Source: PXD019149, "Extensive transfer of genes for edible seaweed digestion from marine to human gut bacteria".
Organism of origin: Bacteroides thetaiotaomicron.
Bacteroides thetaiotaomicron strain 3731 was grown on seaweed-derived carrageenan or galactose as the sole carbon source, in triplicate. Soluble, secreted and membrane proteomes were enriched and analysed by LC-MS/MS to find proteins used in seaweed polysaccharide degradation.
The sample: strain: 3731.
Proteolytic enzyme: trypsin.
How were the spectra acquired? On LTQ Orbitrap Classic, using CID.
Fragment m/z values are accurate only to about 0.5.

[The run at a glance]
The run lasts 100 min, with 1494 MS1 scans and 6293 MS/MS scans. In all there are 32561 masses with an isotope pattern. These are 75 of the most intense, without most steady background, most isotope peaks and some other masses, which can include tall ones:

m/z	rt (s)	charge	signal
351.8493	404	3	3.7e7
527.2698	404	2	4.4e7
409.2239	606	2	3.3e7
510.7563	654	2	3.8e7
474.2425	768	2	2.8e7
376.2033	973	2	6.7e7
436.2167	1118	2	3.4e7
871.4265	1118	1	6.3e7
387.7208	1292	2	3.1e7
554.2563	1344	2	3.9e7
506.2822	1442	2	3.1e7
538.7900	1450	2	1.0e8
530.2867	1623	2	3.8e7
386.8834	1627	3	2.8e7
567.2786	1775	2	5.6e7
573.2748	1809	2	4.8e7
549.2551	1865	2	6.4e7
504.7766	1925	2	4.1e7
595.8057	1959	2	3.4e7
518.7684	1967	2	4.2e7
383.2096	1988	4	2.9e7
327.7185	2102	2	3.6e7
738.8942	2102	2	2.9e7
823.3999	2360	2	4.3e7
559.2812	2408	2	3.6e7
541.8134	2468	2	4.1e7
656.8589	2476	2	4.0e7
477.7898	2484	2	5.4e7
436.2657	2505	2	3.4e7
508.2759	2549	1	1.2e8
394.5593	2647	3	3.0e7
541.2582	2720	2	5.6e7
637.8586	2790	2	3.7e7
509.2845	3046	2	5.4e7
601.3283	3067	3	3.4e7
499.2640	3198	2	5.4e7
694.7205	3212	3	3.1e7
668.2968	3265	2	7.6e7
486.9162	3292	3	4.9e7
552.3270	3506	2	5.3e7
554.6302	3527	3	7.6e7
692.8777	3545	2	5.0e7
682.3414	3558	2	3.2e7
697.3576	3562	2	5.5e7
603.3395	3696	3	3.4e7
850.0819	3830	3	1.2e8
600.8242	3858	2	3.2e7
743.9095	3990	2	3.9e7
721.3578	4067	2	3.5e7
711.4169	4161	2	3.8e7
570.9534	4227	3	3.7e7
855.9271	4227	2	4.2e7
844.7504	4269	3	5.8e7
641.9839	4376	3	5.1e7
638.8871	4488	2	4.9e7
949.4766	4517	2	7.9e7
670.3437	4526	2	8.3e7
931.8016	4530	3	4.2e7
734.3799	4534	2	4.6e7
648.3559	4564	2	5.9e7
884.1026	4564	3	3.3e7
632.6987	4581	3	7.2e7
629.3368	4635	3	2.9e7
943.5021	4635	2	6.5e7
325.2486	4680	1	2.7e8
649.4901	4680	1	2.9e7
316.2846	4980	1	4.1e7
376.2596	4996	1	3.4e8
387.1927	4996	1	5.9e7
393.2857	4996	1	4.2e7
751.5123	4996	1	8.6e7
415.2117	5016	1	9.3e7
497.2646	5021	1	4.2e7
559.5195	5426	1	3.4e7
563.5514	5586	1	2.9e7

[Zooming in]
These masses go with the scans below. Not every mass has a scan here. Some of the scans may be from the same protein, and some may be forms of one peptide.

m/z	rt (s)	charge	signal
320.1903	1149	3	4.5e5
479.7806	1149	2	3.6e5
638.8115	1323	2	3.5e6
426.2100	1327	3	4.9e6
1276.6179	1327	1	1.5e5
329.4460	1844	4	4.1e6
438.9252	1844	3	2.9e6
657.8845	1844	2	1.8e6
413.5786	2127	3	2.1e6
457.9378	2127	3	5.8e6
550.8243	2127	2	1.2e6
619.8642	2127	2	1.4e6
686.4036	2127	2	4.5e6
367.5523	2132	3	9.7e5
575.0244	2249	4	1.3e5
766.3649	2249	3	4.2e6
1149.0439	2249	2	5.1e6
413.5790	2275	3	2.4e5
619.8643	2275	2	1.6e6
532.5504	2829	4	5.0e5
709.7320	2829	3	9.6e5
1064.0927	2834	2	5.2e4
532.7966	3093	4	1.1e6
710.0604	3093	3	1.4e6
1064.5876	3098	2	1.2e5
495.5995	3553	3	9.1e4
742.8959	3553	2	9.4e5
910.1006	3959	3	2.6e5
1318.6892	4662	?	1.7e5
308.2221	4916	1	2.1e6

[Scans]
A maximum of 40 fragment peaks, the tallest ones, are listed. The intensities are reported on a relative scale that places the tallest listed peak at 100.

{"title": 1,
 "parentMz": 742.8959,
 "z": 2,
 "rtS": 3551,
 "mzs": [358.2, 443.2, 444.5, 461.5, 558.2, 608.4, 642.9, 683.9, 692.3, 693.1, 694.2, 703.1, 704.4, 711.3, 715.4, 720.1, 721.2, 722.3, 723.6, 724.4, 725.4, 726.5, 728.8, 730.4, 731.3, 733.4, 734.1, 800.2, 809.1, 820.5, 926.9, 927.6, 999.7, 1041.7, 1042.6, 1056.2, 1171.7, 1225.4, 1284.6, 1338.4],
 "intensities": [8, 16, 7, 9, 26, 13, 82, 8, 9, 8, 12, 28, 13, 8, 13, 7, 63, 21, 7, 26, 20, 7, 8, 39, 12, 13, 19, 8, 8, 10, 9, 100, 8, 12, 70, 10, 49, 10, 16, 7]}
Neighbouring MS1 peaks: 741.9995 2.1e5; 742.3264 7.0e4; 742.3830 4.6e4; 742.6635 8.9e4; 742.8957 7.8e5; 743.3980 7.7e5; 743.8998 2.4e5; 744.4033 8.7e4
Fragment annotation: 358.2 y(7)++; 443.2 b(4)+; 444.5 y(4)+; 558.2 b(5)+; 642.9 y(12)++; 715.4 y(7)+; 734.1 p-H2O++; 927.6 y(9)+; 1041.7 b(10)+; 1042.6 y(10)+; 1171.7 y(11)+; 1225.4 b(12)+; 1284.6 y(12)+; 1338.4 b(13)+
Matches:
  SIIEDPDAAEAIIK [99%]
Source protein: DUF4840 domain-containing protein (K0H07_15570, A0AAW4ZAV0)

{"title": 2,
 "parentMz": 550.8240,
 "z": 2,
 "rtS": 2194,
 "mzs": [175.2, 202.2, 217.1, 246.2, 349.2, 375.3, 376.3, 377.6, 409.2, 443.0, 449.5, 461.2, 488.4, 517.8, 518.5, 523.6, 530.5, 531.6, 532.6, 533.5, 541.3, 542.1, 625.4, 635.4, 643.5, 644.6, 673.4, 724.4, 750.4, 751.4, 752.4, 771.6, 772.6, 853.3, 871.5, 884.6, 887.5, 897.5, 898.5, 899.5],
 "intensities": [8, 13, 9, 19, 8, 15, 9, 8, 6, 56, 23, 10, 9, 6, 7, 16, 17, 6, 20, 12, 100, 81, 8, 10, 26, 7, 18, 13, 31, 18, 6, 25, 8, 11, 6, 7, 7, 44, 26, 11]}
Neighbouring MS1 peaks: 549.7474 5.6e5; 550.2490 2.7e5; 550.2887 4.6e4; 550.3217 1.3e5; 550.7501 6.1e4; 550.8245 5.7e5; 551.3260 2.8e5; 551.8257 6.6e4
Fragment annotation: 175.2 y(1)+; 217.1 b(2)+; 443.0 y(7)++; 530.5 y(4)+; 531.6 y(4)+ 13C; 643.5 y(5)+; 644.6 y(5)+ 13C; 771.6 y(6)+; 772.6 y(6)+ 13C; 884.6 y(7)+
Matches:
  SEIQLNIKR [99%]
Source protein: Small ribosomal subunit protein uS13 (rpsM, Q8A499)

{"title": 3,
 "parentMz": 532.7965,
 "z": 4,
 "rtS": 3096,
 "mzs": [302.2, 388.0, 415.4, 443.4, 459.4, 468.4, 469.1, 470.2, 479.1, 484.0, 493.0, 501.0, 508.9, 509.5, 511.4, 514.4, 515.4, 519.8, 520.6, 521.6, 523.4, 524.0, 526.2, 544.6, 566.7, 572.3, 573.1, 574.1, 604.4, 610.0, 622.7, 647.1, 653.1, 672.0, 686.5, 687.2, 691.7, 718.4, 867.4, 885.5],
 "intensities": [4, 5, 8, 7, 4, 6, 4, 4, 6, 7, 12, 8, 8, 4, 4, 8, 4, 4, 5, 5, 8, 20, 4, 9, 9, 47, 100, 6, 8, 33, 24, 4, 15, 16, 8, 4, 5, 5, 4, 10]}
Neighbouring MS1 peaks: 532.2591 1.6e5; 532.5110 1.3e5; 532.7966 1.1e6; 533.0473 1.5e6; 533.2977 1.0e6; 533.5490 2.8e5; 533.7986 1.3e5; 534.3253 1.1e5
Fragment annotation: 302.2 b(3)+; 415.4 b(4)+; 493.0 b(9)++; 514.4 b(5)+; 544.6 y(10)++; 572.3 y(16)+++; 573.1 y(11)++; 610.0 y(17)+++; 622.7 y(12)++; 653.1 y(18)+++; 672.0 y(19)+++; 686.5 y(13)++; 718.4 y(6)+; 867.4 b(8)-H2O+; 885.5 b(8)+
Matches:
  N[+0.9840]GEIVDKQVGAVAKPVFVEK [95%]
Source protein: Thioredoxin (BT_2229, Q8A5L0)

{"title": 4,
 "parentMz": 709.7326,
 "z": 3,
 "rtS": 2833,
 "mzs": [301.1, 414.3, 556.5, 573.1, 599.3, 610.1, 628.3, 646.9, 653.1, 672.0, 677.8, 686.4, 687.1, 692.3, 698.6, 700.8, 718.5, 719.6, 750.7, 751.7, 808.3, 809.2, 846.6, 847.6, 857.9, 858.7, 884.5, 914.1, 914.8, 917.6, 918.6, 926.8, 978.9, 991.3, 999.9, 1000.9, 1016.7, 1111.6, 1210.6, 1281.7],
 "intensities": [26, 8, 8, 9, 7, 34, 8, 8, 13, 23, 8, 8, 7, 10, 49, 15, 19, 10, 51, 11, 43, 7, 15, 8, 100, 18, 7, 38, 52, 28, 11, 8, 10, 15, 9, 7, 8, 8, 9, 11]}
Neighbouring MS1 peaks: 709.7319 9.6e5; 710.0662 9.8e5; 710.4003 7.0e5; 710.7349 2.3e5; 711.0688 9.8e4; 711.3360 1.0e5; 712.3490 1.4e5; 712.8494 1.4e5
Compared with scan 3, the neutral mass is about 0.98 Da lighter. Shared peaks include that scan's y(6)+, y(11)++, y(13)++, y(17)+++, y(18)+++ and y(19)+++.
Fragment annotation: 301.1 b(3)+; 414.3 b(4)+; 556.5 b(11)++; 573.1 y(11)++; 610.1 y(17)+++; 628.3 b(6)+; 653.1 y(18)+++; 672.0 y(19)+++; 686.4 y(13)++; 718.5 y(6)+; 719.6 y(6)+ 13C; 750.7 y(14)++; 808.3 y(15)++; 846.6 y(7)+; 847.6 y(7)+ 13C; 857.9 y(16)++; 884.5 b(8)+; 914.1 y(17)++; 917.6 y(8)+; 918.6 y(8)+ 13C; 926.8 b(18)++; 978.9 y(18)++; 991.3 b(19)++; 1016.7 y(9)+; 1111.6 b(11)+; 1210.6 b(12)+; 1281.7 b(13)+
Matches:
  NGEIVDKQVGAVAKPVFVEK [99%]
Source protein: Thioredoxin (BT_2229, Q8A5L0)

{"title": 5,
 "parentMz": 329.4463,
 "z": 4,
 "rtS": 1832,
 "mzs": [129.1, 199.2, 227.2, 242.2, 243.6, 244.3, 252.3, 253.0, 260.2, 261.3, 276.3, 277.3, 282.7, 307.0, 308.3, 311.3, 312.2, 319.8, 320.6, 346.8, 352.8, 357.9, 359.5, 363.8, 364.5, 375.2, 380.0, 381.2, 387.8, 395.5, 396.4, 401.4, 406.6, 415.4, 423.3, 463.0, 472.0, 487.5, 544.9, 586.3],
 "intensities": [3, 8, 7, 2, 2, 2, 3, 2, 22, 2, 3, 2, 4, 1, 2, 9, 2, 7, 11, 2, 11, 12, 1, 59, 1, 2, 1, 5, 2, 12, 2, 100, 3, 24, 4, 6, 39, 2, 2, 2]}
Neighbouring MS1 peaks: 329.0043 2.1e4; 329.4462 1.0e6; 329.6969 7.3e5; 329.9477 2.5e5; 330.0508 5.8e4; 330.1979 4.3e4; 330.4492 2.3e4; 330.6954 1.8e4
Fragment annotation: 129.1 y(1)-H2O+; 199.2 a(2)+; 227.2 b(2)+; 252.3 y(4)++; 260.2 y(2)+; 352.8 b(10)+++; 357.9 y(10)-H2O+++ or y(10)-NH3+++; 363.8 y(10)+++; 387.8 y(7)++; 395.5 y(11)-H2O+++; 401.4 y(11)+++; 423.3 y(8)++; 487.5 y(9)++
Matches:
  ILDKAGVDKDLK [99%]
Source protein: Small ribosomal subunit protein uS13 (rpsM, Q8A499)

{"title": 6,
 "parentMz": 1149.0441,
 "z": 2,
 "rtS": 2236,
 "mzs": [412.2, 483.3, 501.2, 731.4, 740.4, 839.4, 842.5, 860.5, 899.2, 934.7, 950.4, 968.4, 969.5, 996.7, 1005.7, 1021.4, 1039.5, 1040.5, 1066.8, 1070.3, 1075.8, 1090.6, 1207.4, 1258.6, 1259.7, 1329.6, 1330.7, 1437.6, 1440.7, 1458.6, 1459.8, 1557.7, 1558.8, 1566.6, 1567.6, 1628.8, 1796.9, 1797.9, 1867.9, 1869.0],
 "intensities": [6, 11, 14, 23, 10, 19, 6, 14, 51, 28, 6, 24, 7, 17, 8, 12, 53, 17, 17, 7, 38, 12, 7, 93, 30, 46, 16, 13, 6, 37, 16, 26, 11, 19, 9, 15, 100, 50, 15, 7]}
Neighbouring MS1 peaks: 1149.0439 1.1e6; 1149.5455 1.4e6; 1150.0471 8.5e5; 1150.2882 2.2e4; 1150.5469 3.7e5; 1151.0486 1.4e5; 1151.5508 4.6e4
Fragment annotation: 412.2 b(5)-H2O+; 483.3 b(6)-H2O+; 501.2 b(6)+; 731.4 y(7)+; 740.4 b(9)+; 839.4 b(10)+; 842.5 y(8)-H2O+; 860.5 y(8)+; 899.2 y(18)++; 934.7 y(19)++; 950.4 b(11)-H2O+; 968.4 b(11)+; 969.5 b(11)+ 13C; 996.7 b(21)++ or y(21)-H2O++; 1005.7 y(21)++; 1021.4 b(12)-H2O+; 1039.5 b(12)+; 1040.5 b(12)+ 13C; 1070.3 y(22)++; 1075.8 b(23)++; 1090.6 y(10)+; 1207.4 b(14)+; 1258.6 y(12)+; 1259.7 y(12)+ 13C; 1329.6 y(13)+; 1330.7 y(13)+ 13C; 1437.6 b(16)+; 1440.7 y(14)-H2O+; 1458.6 y(14)+; 1459.8 y(14)+ 13C; 1557.7 y(15)+; 1558.8 y(15)+ 13C; 1566.6 b(17)+; 1567.6 b(17)+ 13C; 1628.8 y(16)+; 1796.9 y(18)+; 1797.9 y(18)+ 13C; 1867.9 y(19)+; 1869.0 y(19)+ 13C
Matches:
  SAEAAAPAAVEAPATEEPKAESAE [99%]
Source protein: Large ribosomal subunit protein bL17 (rplQ, Q8A4A3)

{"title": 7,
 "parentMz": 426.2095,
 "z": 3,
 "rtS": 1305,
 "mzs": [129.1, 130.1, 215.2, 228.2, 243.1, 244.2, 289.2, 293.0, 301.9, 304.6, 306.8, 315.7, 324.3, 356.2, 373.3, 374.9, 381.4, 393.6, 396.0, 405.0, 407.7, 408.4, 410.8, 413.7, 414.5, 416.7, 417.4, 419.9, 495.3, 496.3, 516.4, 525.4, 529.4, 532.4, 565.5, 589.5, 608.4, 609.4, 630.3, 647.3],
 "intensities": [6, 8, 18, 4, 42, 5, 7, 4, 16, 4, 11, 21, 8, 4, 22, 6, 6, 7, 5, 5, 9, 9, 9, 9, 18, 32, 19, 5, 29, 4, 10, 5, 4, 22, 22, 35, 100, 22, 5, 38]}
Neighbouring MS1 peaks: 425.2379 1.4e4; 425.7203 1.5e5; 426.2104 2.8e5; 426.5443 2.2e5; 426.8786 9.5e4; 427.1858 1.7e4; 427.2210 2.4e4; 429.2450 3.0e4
Fragment annotation: 129.1 y(1)-H2O+; 130.1 y(1)-NH3+; 228.2 b(2)+; 289.2 y(3)+; 306.8 b(5)-H2O++; 324.3 y(6)++; 373.3 b(6)++; 374.9 y(7)++; 516.4 y(9)-H2O++; 525.4 y(9)++; 529.4 b(4)+; 532.4 y(5)+; 589.5 y(10)++; 647.3 y(6)+
Matches:
  VKDWTDDQAAK [99%]
Source protein: Small ribosomal subunit protein uS13 (rpsM, Q8A499)

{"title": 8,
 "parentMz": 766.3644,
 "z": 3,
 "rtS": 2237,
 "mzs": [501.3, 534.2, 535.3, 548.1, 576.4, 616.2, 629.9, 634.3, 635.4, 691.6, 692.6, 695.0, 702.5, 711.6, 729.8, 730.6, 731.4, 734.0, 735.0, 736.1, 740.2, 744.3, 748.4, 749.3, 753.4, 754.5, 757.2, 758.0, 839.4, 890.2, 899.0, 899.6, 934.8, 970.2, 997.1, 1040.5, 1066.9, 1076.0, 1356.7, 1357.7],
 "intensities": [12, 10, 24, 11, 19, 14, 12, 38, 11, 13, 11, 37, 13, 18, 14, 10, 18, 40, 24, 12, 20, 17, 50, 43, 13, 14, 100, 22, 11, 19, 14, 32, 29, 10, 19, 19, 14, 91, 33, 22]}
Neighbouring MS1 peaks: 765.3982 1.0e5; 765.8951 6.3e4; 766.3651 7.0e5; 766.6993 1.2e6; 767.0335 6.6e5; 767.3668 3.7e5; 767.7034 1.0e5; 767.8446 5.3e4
Same neutral mass as scan 6, at another charge and at about the same time. The peaks in common include scan 6's b(6)+, b(9)+, b(10)+, b(23)++, y(7)+, y(18)++ and y(19)++.
Fragment annotation: 501.3 b(6)+; 616.2 y(6)-H2O+; 629.9 y(12)++; 634.3 y(6)+; 635.4 y(6)+ 13C; 729.8 y(14)++; 731.4 y(7)+; 740.2 b(9)+; 839.4 b(10)+; 899.0 y(18)++; 934.8 y(19)++; 970.2 y(20)++; 1040.5 b(22)++; 1076.0 b(23)++
Matches:
  SAEAAAPAAVEAPATEEPKAESAE [90%]
Source protein: Large ribosomal subunit protein bL17 (rplQ, Q8A4A3)

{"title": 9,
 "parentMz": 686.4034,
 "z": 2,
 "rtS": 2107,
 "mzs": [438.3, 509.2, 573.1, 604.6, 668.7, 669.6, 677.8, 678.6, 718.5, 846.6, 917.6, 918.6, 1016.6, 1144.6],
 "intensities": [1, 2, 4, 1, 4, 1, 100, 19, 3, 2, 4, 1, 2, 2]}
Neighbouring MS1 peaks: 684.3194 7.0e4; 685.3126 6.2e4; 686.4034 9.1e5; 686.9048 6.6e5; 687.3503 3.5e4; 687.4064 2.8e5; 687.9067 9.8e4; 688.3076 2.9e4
Relative to scan 4, the neutral mass is about 755.38 Da lighter. Shared peaks include scan 4's y(6)+, y(7)+, y(8)+ and y(11)++.
Fragment annotation: 438.3 b(5)-NH3+; 573.1 y(11)++; 677.8 p-H2O++; 718.5 y(6)+; 846.6 y(7)+; 917.6 y(8)+; 918.6 y(8)+ 13C
Matches:
  QVGAVAKPVFVEK [90%]
Source protein: Thioredoxin (BT_2229, Q8A5L0)

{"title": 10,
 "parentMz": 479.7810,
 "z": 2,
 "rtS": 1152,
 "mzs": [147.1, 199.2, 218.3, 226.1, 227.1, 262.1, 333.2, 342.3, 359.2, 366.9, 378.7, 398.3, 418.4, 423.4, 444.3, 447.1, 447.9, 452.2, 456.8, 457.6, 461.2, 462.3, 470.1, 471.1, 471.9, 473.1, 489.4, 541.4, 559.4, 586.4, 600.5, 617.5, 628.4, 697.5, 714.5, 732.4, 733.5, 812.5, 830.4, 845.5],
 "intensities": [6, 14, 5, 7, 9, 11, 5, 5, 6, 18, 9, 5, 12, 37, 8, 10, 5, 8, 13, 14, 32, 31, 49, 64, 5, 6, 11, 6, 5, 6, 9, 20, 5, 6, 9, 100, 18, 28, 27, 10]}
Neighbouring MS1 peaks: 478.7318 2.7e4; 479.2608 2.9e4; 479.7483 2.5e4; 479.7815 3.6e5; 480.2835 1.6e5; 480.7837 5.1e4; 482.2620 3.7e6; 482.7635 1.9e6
Fragment annotation: 147.1 y(1)+; 199.2 a(2)+; 227.1 b(2)+; 262.1 y(2)+; 342.3 b(3)+; 366.9 y(7)++; 418.4 y(4)+; 423.4 y(8)++; 452.2 b(4)-H2O+; 471.1 p-H2O++; 489.4 y(5)+; 541.4 b(5)+; 600.5 y(6)-NH3+; 617.5 y(6)+; 697.5 b(7)+; 714.5 y(7)-H2O+; 732.4 y(7)+; 733.5 y(7)+ 13C; 812.5 b(8)+; 845.5 y(8)+
Matches:
  ILDKAGVDK [99%]
Source protein: Small ribosomal subunit protein uS13 (rpsM, Q8A499)

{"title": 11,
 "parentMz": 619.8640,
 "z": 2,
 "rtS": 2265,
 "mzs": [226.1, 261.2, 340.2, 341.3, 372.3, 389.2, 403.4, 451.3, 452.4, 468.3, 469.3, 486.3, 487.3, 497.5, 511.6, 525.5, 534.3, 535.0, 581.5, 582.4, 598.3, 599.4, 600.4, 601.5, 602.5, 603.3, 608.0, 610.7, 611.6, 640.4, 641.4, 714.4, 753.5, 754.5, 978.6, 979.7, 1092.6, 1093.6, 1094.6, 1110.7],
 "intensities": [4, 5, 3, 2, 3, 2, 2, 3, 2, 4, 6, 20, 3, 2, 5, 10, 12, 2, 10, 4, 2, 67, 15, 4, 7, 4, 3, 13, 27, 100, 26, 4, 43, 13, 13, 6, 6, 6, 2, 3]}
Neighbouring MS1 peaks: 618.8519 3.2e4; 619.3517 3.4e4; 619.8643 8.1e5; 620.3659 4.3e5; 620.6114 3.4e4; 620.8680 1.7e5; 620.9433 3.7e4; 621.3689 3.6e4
Fragment annotation: 261.2 y(2)+; 372.3 y(3)-NH3+; 389.2 y(3)+; 468.3 y(4)-H2O+; 469.3 y(4)-NH3+; 486.3 y(4)+; 487.3 y(4)+ 13C; 525.5 b(5)+; 581.5 y(5)-H2O+; 599.4 y(5)+; 600.4 y(5)+ 13C; 610.7 p-H2O++; 640.4 b(6)+; 641.4 b(6)+ 13C; 714.4 y(6)+; 753.5 b(7)+; 754.5 b(7)+ 13C; 978.6 b(9)+; 979.7 b(9)+ 13C; 1092.6 b(10)+
Matches:
  RIVGVDLPQNK [99%]
Source protein: Small ribosomal subunit protein uS13 (rpsM, Q8A499)

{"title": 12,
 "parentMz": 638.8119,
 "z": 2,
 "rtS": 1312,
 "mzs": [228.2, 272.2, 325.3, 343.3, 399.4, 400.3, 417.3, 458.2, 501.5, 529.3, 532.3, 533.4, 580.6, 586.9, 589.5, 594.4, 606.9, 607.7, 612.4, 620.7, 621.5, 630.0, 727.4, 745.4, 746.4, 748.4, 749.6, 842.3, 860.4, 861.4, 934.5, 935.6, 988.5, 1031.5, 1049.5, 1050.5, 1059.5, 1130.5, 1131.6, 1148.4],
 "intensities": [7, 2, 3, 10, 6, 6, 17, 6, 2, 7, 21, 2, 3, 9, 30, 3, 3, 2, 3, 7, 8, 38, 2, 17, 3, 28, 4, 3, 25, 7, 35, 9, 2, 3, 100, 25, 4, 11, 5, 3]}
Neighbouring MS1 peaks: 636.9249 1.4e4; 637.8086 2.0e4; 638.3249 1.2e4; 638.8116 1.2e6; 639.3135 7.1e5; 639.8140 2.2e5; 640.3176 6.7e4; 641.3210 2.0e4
Same neutral mass as scan 7, in a different charge state and at about the same time. The peaks in common include scan 7's b(2)+, b(4)+, y(5)+ and y(10)++.
Fragment annotation: 228.2 b(2)+; 272.2 y(3)-NH3+; 325.3 b(3)-H2O+; 343.3 b(3)+; 399.4 y(4)-H2O+; 400.3 y(4)-NH3+; 417.3 y(4)+; 529.3 b(4)+; 532.3 y(5)+; 533.4 y(5)+ 13C; 589.5 y(10)++; 612.4 b(5)-H2O+; 630.0 p-H2O++; 727.4 b(6)-H2O+; 745.4 b(6)+; 746.4 b(6)+ 13C; 748.4 y(7)+; 749.6 y(7)+ 13C; 842.3 b(7)-H2O+; 860.4 b(7)+; 861.4 b(7)+ 13C; 934.5 y(8)+; 935.6 y(8)+ 13C; 988.5 b(8)+; 1049.5 y(9)+; 1050.5 y(9)+ 13C; 1059.5 b(9)+; 1130.5 b(10)+; 1131.6 b(10)+ 13C
Matches:
  VKDWTDDQAAK [99%]
Source protein: Small ribosomal subunit protein uS13 (rpsM, Q8A499)

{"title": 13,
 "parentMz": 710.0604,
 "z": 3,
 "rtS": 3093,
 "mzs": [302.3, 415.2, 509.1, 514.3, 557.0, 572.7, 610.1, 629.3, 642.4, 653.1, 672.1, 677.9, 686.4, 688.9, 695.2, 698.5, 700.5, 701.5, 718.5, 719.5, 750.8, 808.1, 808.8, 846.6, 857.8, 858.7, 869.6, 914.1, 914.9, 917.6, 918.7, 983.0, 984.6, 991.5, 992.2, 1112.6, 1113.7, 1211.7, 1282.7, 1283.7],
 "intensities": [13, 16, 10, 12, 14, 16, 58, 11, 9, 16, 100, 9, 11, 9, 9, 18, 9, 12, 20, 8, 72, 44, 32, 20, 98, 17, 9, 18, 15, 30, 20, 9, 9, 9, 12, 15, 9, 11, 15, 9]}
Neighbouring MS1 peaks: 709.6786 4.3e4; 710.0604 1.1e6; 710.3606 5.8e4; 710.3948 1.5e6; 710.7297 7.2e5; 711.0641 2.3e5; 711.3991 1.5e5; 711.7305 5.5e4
Same neutral mass as scan 3, at another charge and at about the same time. Recurring here: scan 3's b(4)+, b(5)+, y(6)+, y(13)++, y(17)+++, y(18)+++ and y(19)+++.
Fragment annotation: 415.2 b(4)+; 509.1 y(9)++; 514.3 b(5)+; 557.0 b(11)++; 610.1 y(17)+++; 629.3 b(6)+; 653.1 y(18)+++; 672.1 y(19)+++; 686.4 y(13)++; 700.5 y(6)-H2O+; 718.5 y(6)+; 719.5 y(6)+ 13C; 750.8 y(14)++; 808.1 y(15)++; 846.6 y(7)+; 857.8 y(16)++; 914.1 y(17)++; 917.6 y(8)+; 918.7 y(8)+ 13C; 984.6 b(9)+; 991.5 b(19)++; 1112.6 b(11)+; 1113.7 b(11)+ 13C; 1211.7 b(12)+; 1282.7 b(13)+; 1283.7 b(13)+ 13C
Matches:
  N[+0.9840]GEIVDKQVGAVAKPVFVEK [98%]
Source protein: Thioredoxin (BT_2229, Q8A5L0)

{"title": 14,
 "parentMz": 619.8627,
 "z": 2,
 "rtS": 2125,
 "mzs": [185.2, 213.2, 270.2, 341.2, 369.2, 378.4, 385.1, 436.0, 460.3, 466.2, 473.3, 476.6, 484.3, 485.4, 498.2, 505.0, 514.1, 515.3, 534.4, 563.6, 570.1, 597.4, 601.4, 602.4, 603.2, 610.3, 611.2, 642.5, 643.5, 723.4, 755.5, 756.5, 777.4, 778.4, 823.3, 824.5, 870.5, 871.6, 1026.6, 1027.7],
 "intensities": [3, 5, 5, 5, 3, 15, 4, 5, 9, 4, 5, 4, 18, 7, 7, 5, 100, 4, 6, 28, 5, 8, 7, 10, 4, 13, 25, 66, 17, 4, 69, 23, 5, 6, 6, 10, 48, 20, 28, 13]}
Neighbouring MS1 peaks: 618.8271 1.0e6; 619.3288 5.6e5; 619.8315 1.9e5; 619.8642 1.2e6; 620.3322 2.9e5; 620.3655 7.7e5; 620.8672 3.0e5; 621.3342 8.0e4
Fragment annotation: 185.2 a(2)+; 213.2 b(2)+; 270.2 b(3)+; 341.2 a(4)+; 369.2 b(4)+; 378.4 y(6)++; 436.0 y(7)++; 484.3 b(5)+; 514.1 y(9)++; 563.6 y(10)++; 597.4 b(6)+; 611.2 p-H2O++; 642.5 y(5)+; 643.5 y(5)+ 13C; 755.5 y(6)+; 756.5 y(6)+ 13C; 870.5 y(7)+; 871.6 y(7)+ 13C; 1026.6 y(9)+; 1027.7 y(9)+ 13C
Matches:
  IVGVDLPQNKR [99%]
Source protein: Small ribosomal subunit protein uS13 (rpsM, Q8A499)

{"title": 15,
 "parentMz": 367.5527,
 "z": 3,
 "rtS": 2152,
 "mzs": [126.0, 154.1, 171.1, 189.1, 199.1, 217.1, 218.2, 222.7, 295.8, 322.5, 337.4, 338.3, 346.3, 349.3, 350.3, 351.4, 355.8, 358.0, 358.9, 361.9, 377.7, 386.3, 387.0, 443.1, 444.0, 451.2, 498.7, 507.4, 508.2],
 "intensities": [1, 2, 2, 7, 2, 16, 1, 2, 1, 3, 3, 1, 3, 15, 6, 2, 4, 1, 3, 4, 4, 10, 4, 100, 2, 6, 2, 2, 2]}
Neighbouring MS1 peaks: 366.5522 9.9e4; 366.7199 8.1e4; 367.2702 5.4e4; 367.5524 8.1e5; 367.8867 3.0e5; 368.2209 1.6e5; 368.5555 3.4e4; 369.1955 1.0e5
Fragment annotation: 189.1 a(2)+; 217.1 b(2)+; 322.5 y(5)++; 386.3 y(6)++; 443.1 y(7)++
Matches:
  SEIQLNIKR [98%]
Source protein: Small ribosomal subunit protein uS13 (rpsM, Q8A499)

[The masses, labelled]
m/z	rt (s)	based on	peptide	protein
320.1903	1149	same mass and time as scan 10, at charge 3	ILDKAGVDK	rpsM
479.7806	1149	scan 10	ILDKAGVDK	rpsM
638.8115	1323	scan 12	VKDWTDDQAAK	rpsM
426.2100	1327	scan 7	VKDWTDDQAAK	rpsM
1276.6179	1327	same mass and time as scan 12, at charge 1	VKDWTDDQAAK	rpsM
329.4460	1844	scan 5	ILDKAGVDKDLK	rpsM
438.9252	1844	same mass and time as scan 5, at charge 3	ILDKAGVDKDLK	rpsM
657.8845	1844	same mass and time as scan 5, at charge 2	ILDKAGVDKDLK	rpsM
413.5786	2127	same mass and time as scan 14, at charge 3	IVGVDLPQNKR	rpsM
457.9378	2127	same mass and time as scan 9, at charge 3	QVGAVAKPVFVEK	Thioredoxin (Q8A5L0)
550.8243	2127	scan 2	SEIQLNIKR	rpsM
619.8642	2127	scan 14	IVGVDLPQNKR	rpsM
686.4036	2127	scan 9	QVGAVAKPVFVEK	Thioredoxin (Q8A5L0)
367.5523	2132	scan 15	SEIQLNIKR	rpsM
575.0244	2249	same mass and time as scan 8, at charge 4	SAEAAAPAAVEAPATEEPKAESAE	rplQ
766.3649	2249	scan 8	SAEAAAPAAVEAPATEEPKAESAE	rplQ
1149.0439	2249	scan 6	SAEAAAPAAVEAPATEEPKAESAE	rplQ
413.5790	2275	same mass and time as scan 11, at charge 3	RIVGVDLPQNK	rpsM
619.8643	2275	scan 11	RIVGVDLPQNK	rpsM
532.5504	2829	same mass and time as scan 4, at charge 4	NGEIVDKQVGAVAKPVFVEK	Thioredoxin (Q8A5L0)
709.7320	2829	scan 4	NGEIVDKQVGAVAKPVFVEK	Thioredoxin (Q8A5L0)
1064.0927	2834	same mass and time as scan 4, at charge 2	NGEIVDKQVGAVAKPVFVEK	Thioredoxin (Q8A5L0)
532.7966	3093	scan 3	N[+0.9840]GEIVDKQVGAVAKPVFVEK	Thioredoxin (Q8A5L0)
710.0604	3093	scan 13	N[+0.9840]GEIVDKQVGAVAKPVFVEK	Thioredoxin (Q8A5L0)
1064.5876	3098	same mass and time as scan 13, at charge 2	N[+0.9840]GEIVDKQVGAVAKPVFVEK	Thioredoxin (Q8A5L0)
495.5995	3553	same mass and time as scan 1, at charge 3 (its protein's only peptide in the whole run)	SIIEDPDAAEAIIK	DUF4840 domain-containing protein (A0AAW4ZAV0) (rests on one peptide)
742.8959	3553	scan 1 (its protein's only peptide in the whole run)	SIIEDPDAAEAIIK	DUF4840 domain-containing protein (A0AAW4ZAV0) (rests on one peptide)
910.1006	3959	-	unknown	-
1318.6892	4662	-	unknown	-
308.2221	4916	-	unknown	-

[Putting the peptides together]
- Scans 2, 5, 7, 10, 11, 12, 14 and 15: 6 peptides of Small ribosomal subunit protein uS13 (rpsM, Q8A499). These scans cover residues 4-15, 34-56 and 73-81 of its 126 residues.
- Scans 3, 4, 9 and 13: 2 peptides of Thioredoxin (BT_2229, Q8A5L0). These scans cover residues 80-99 of its 104 residues.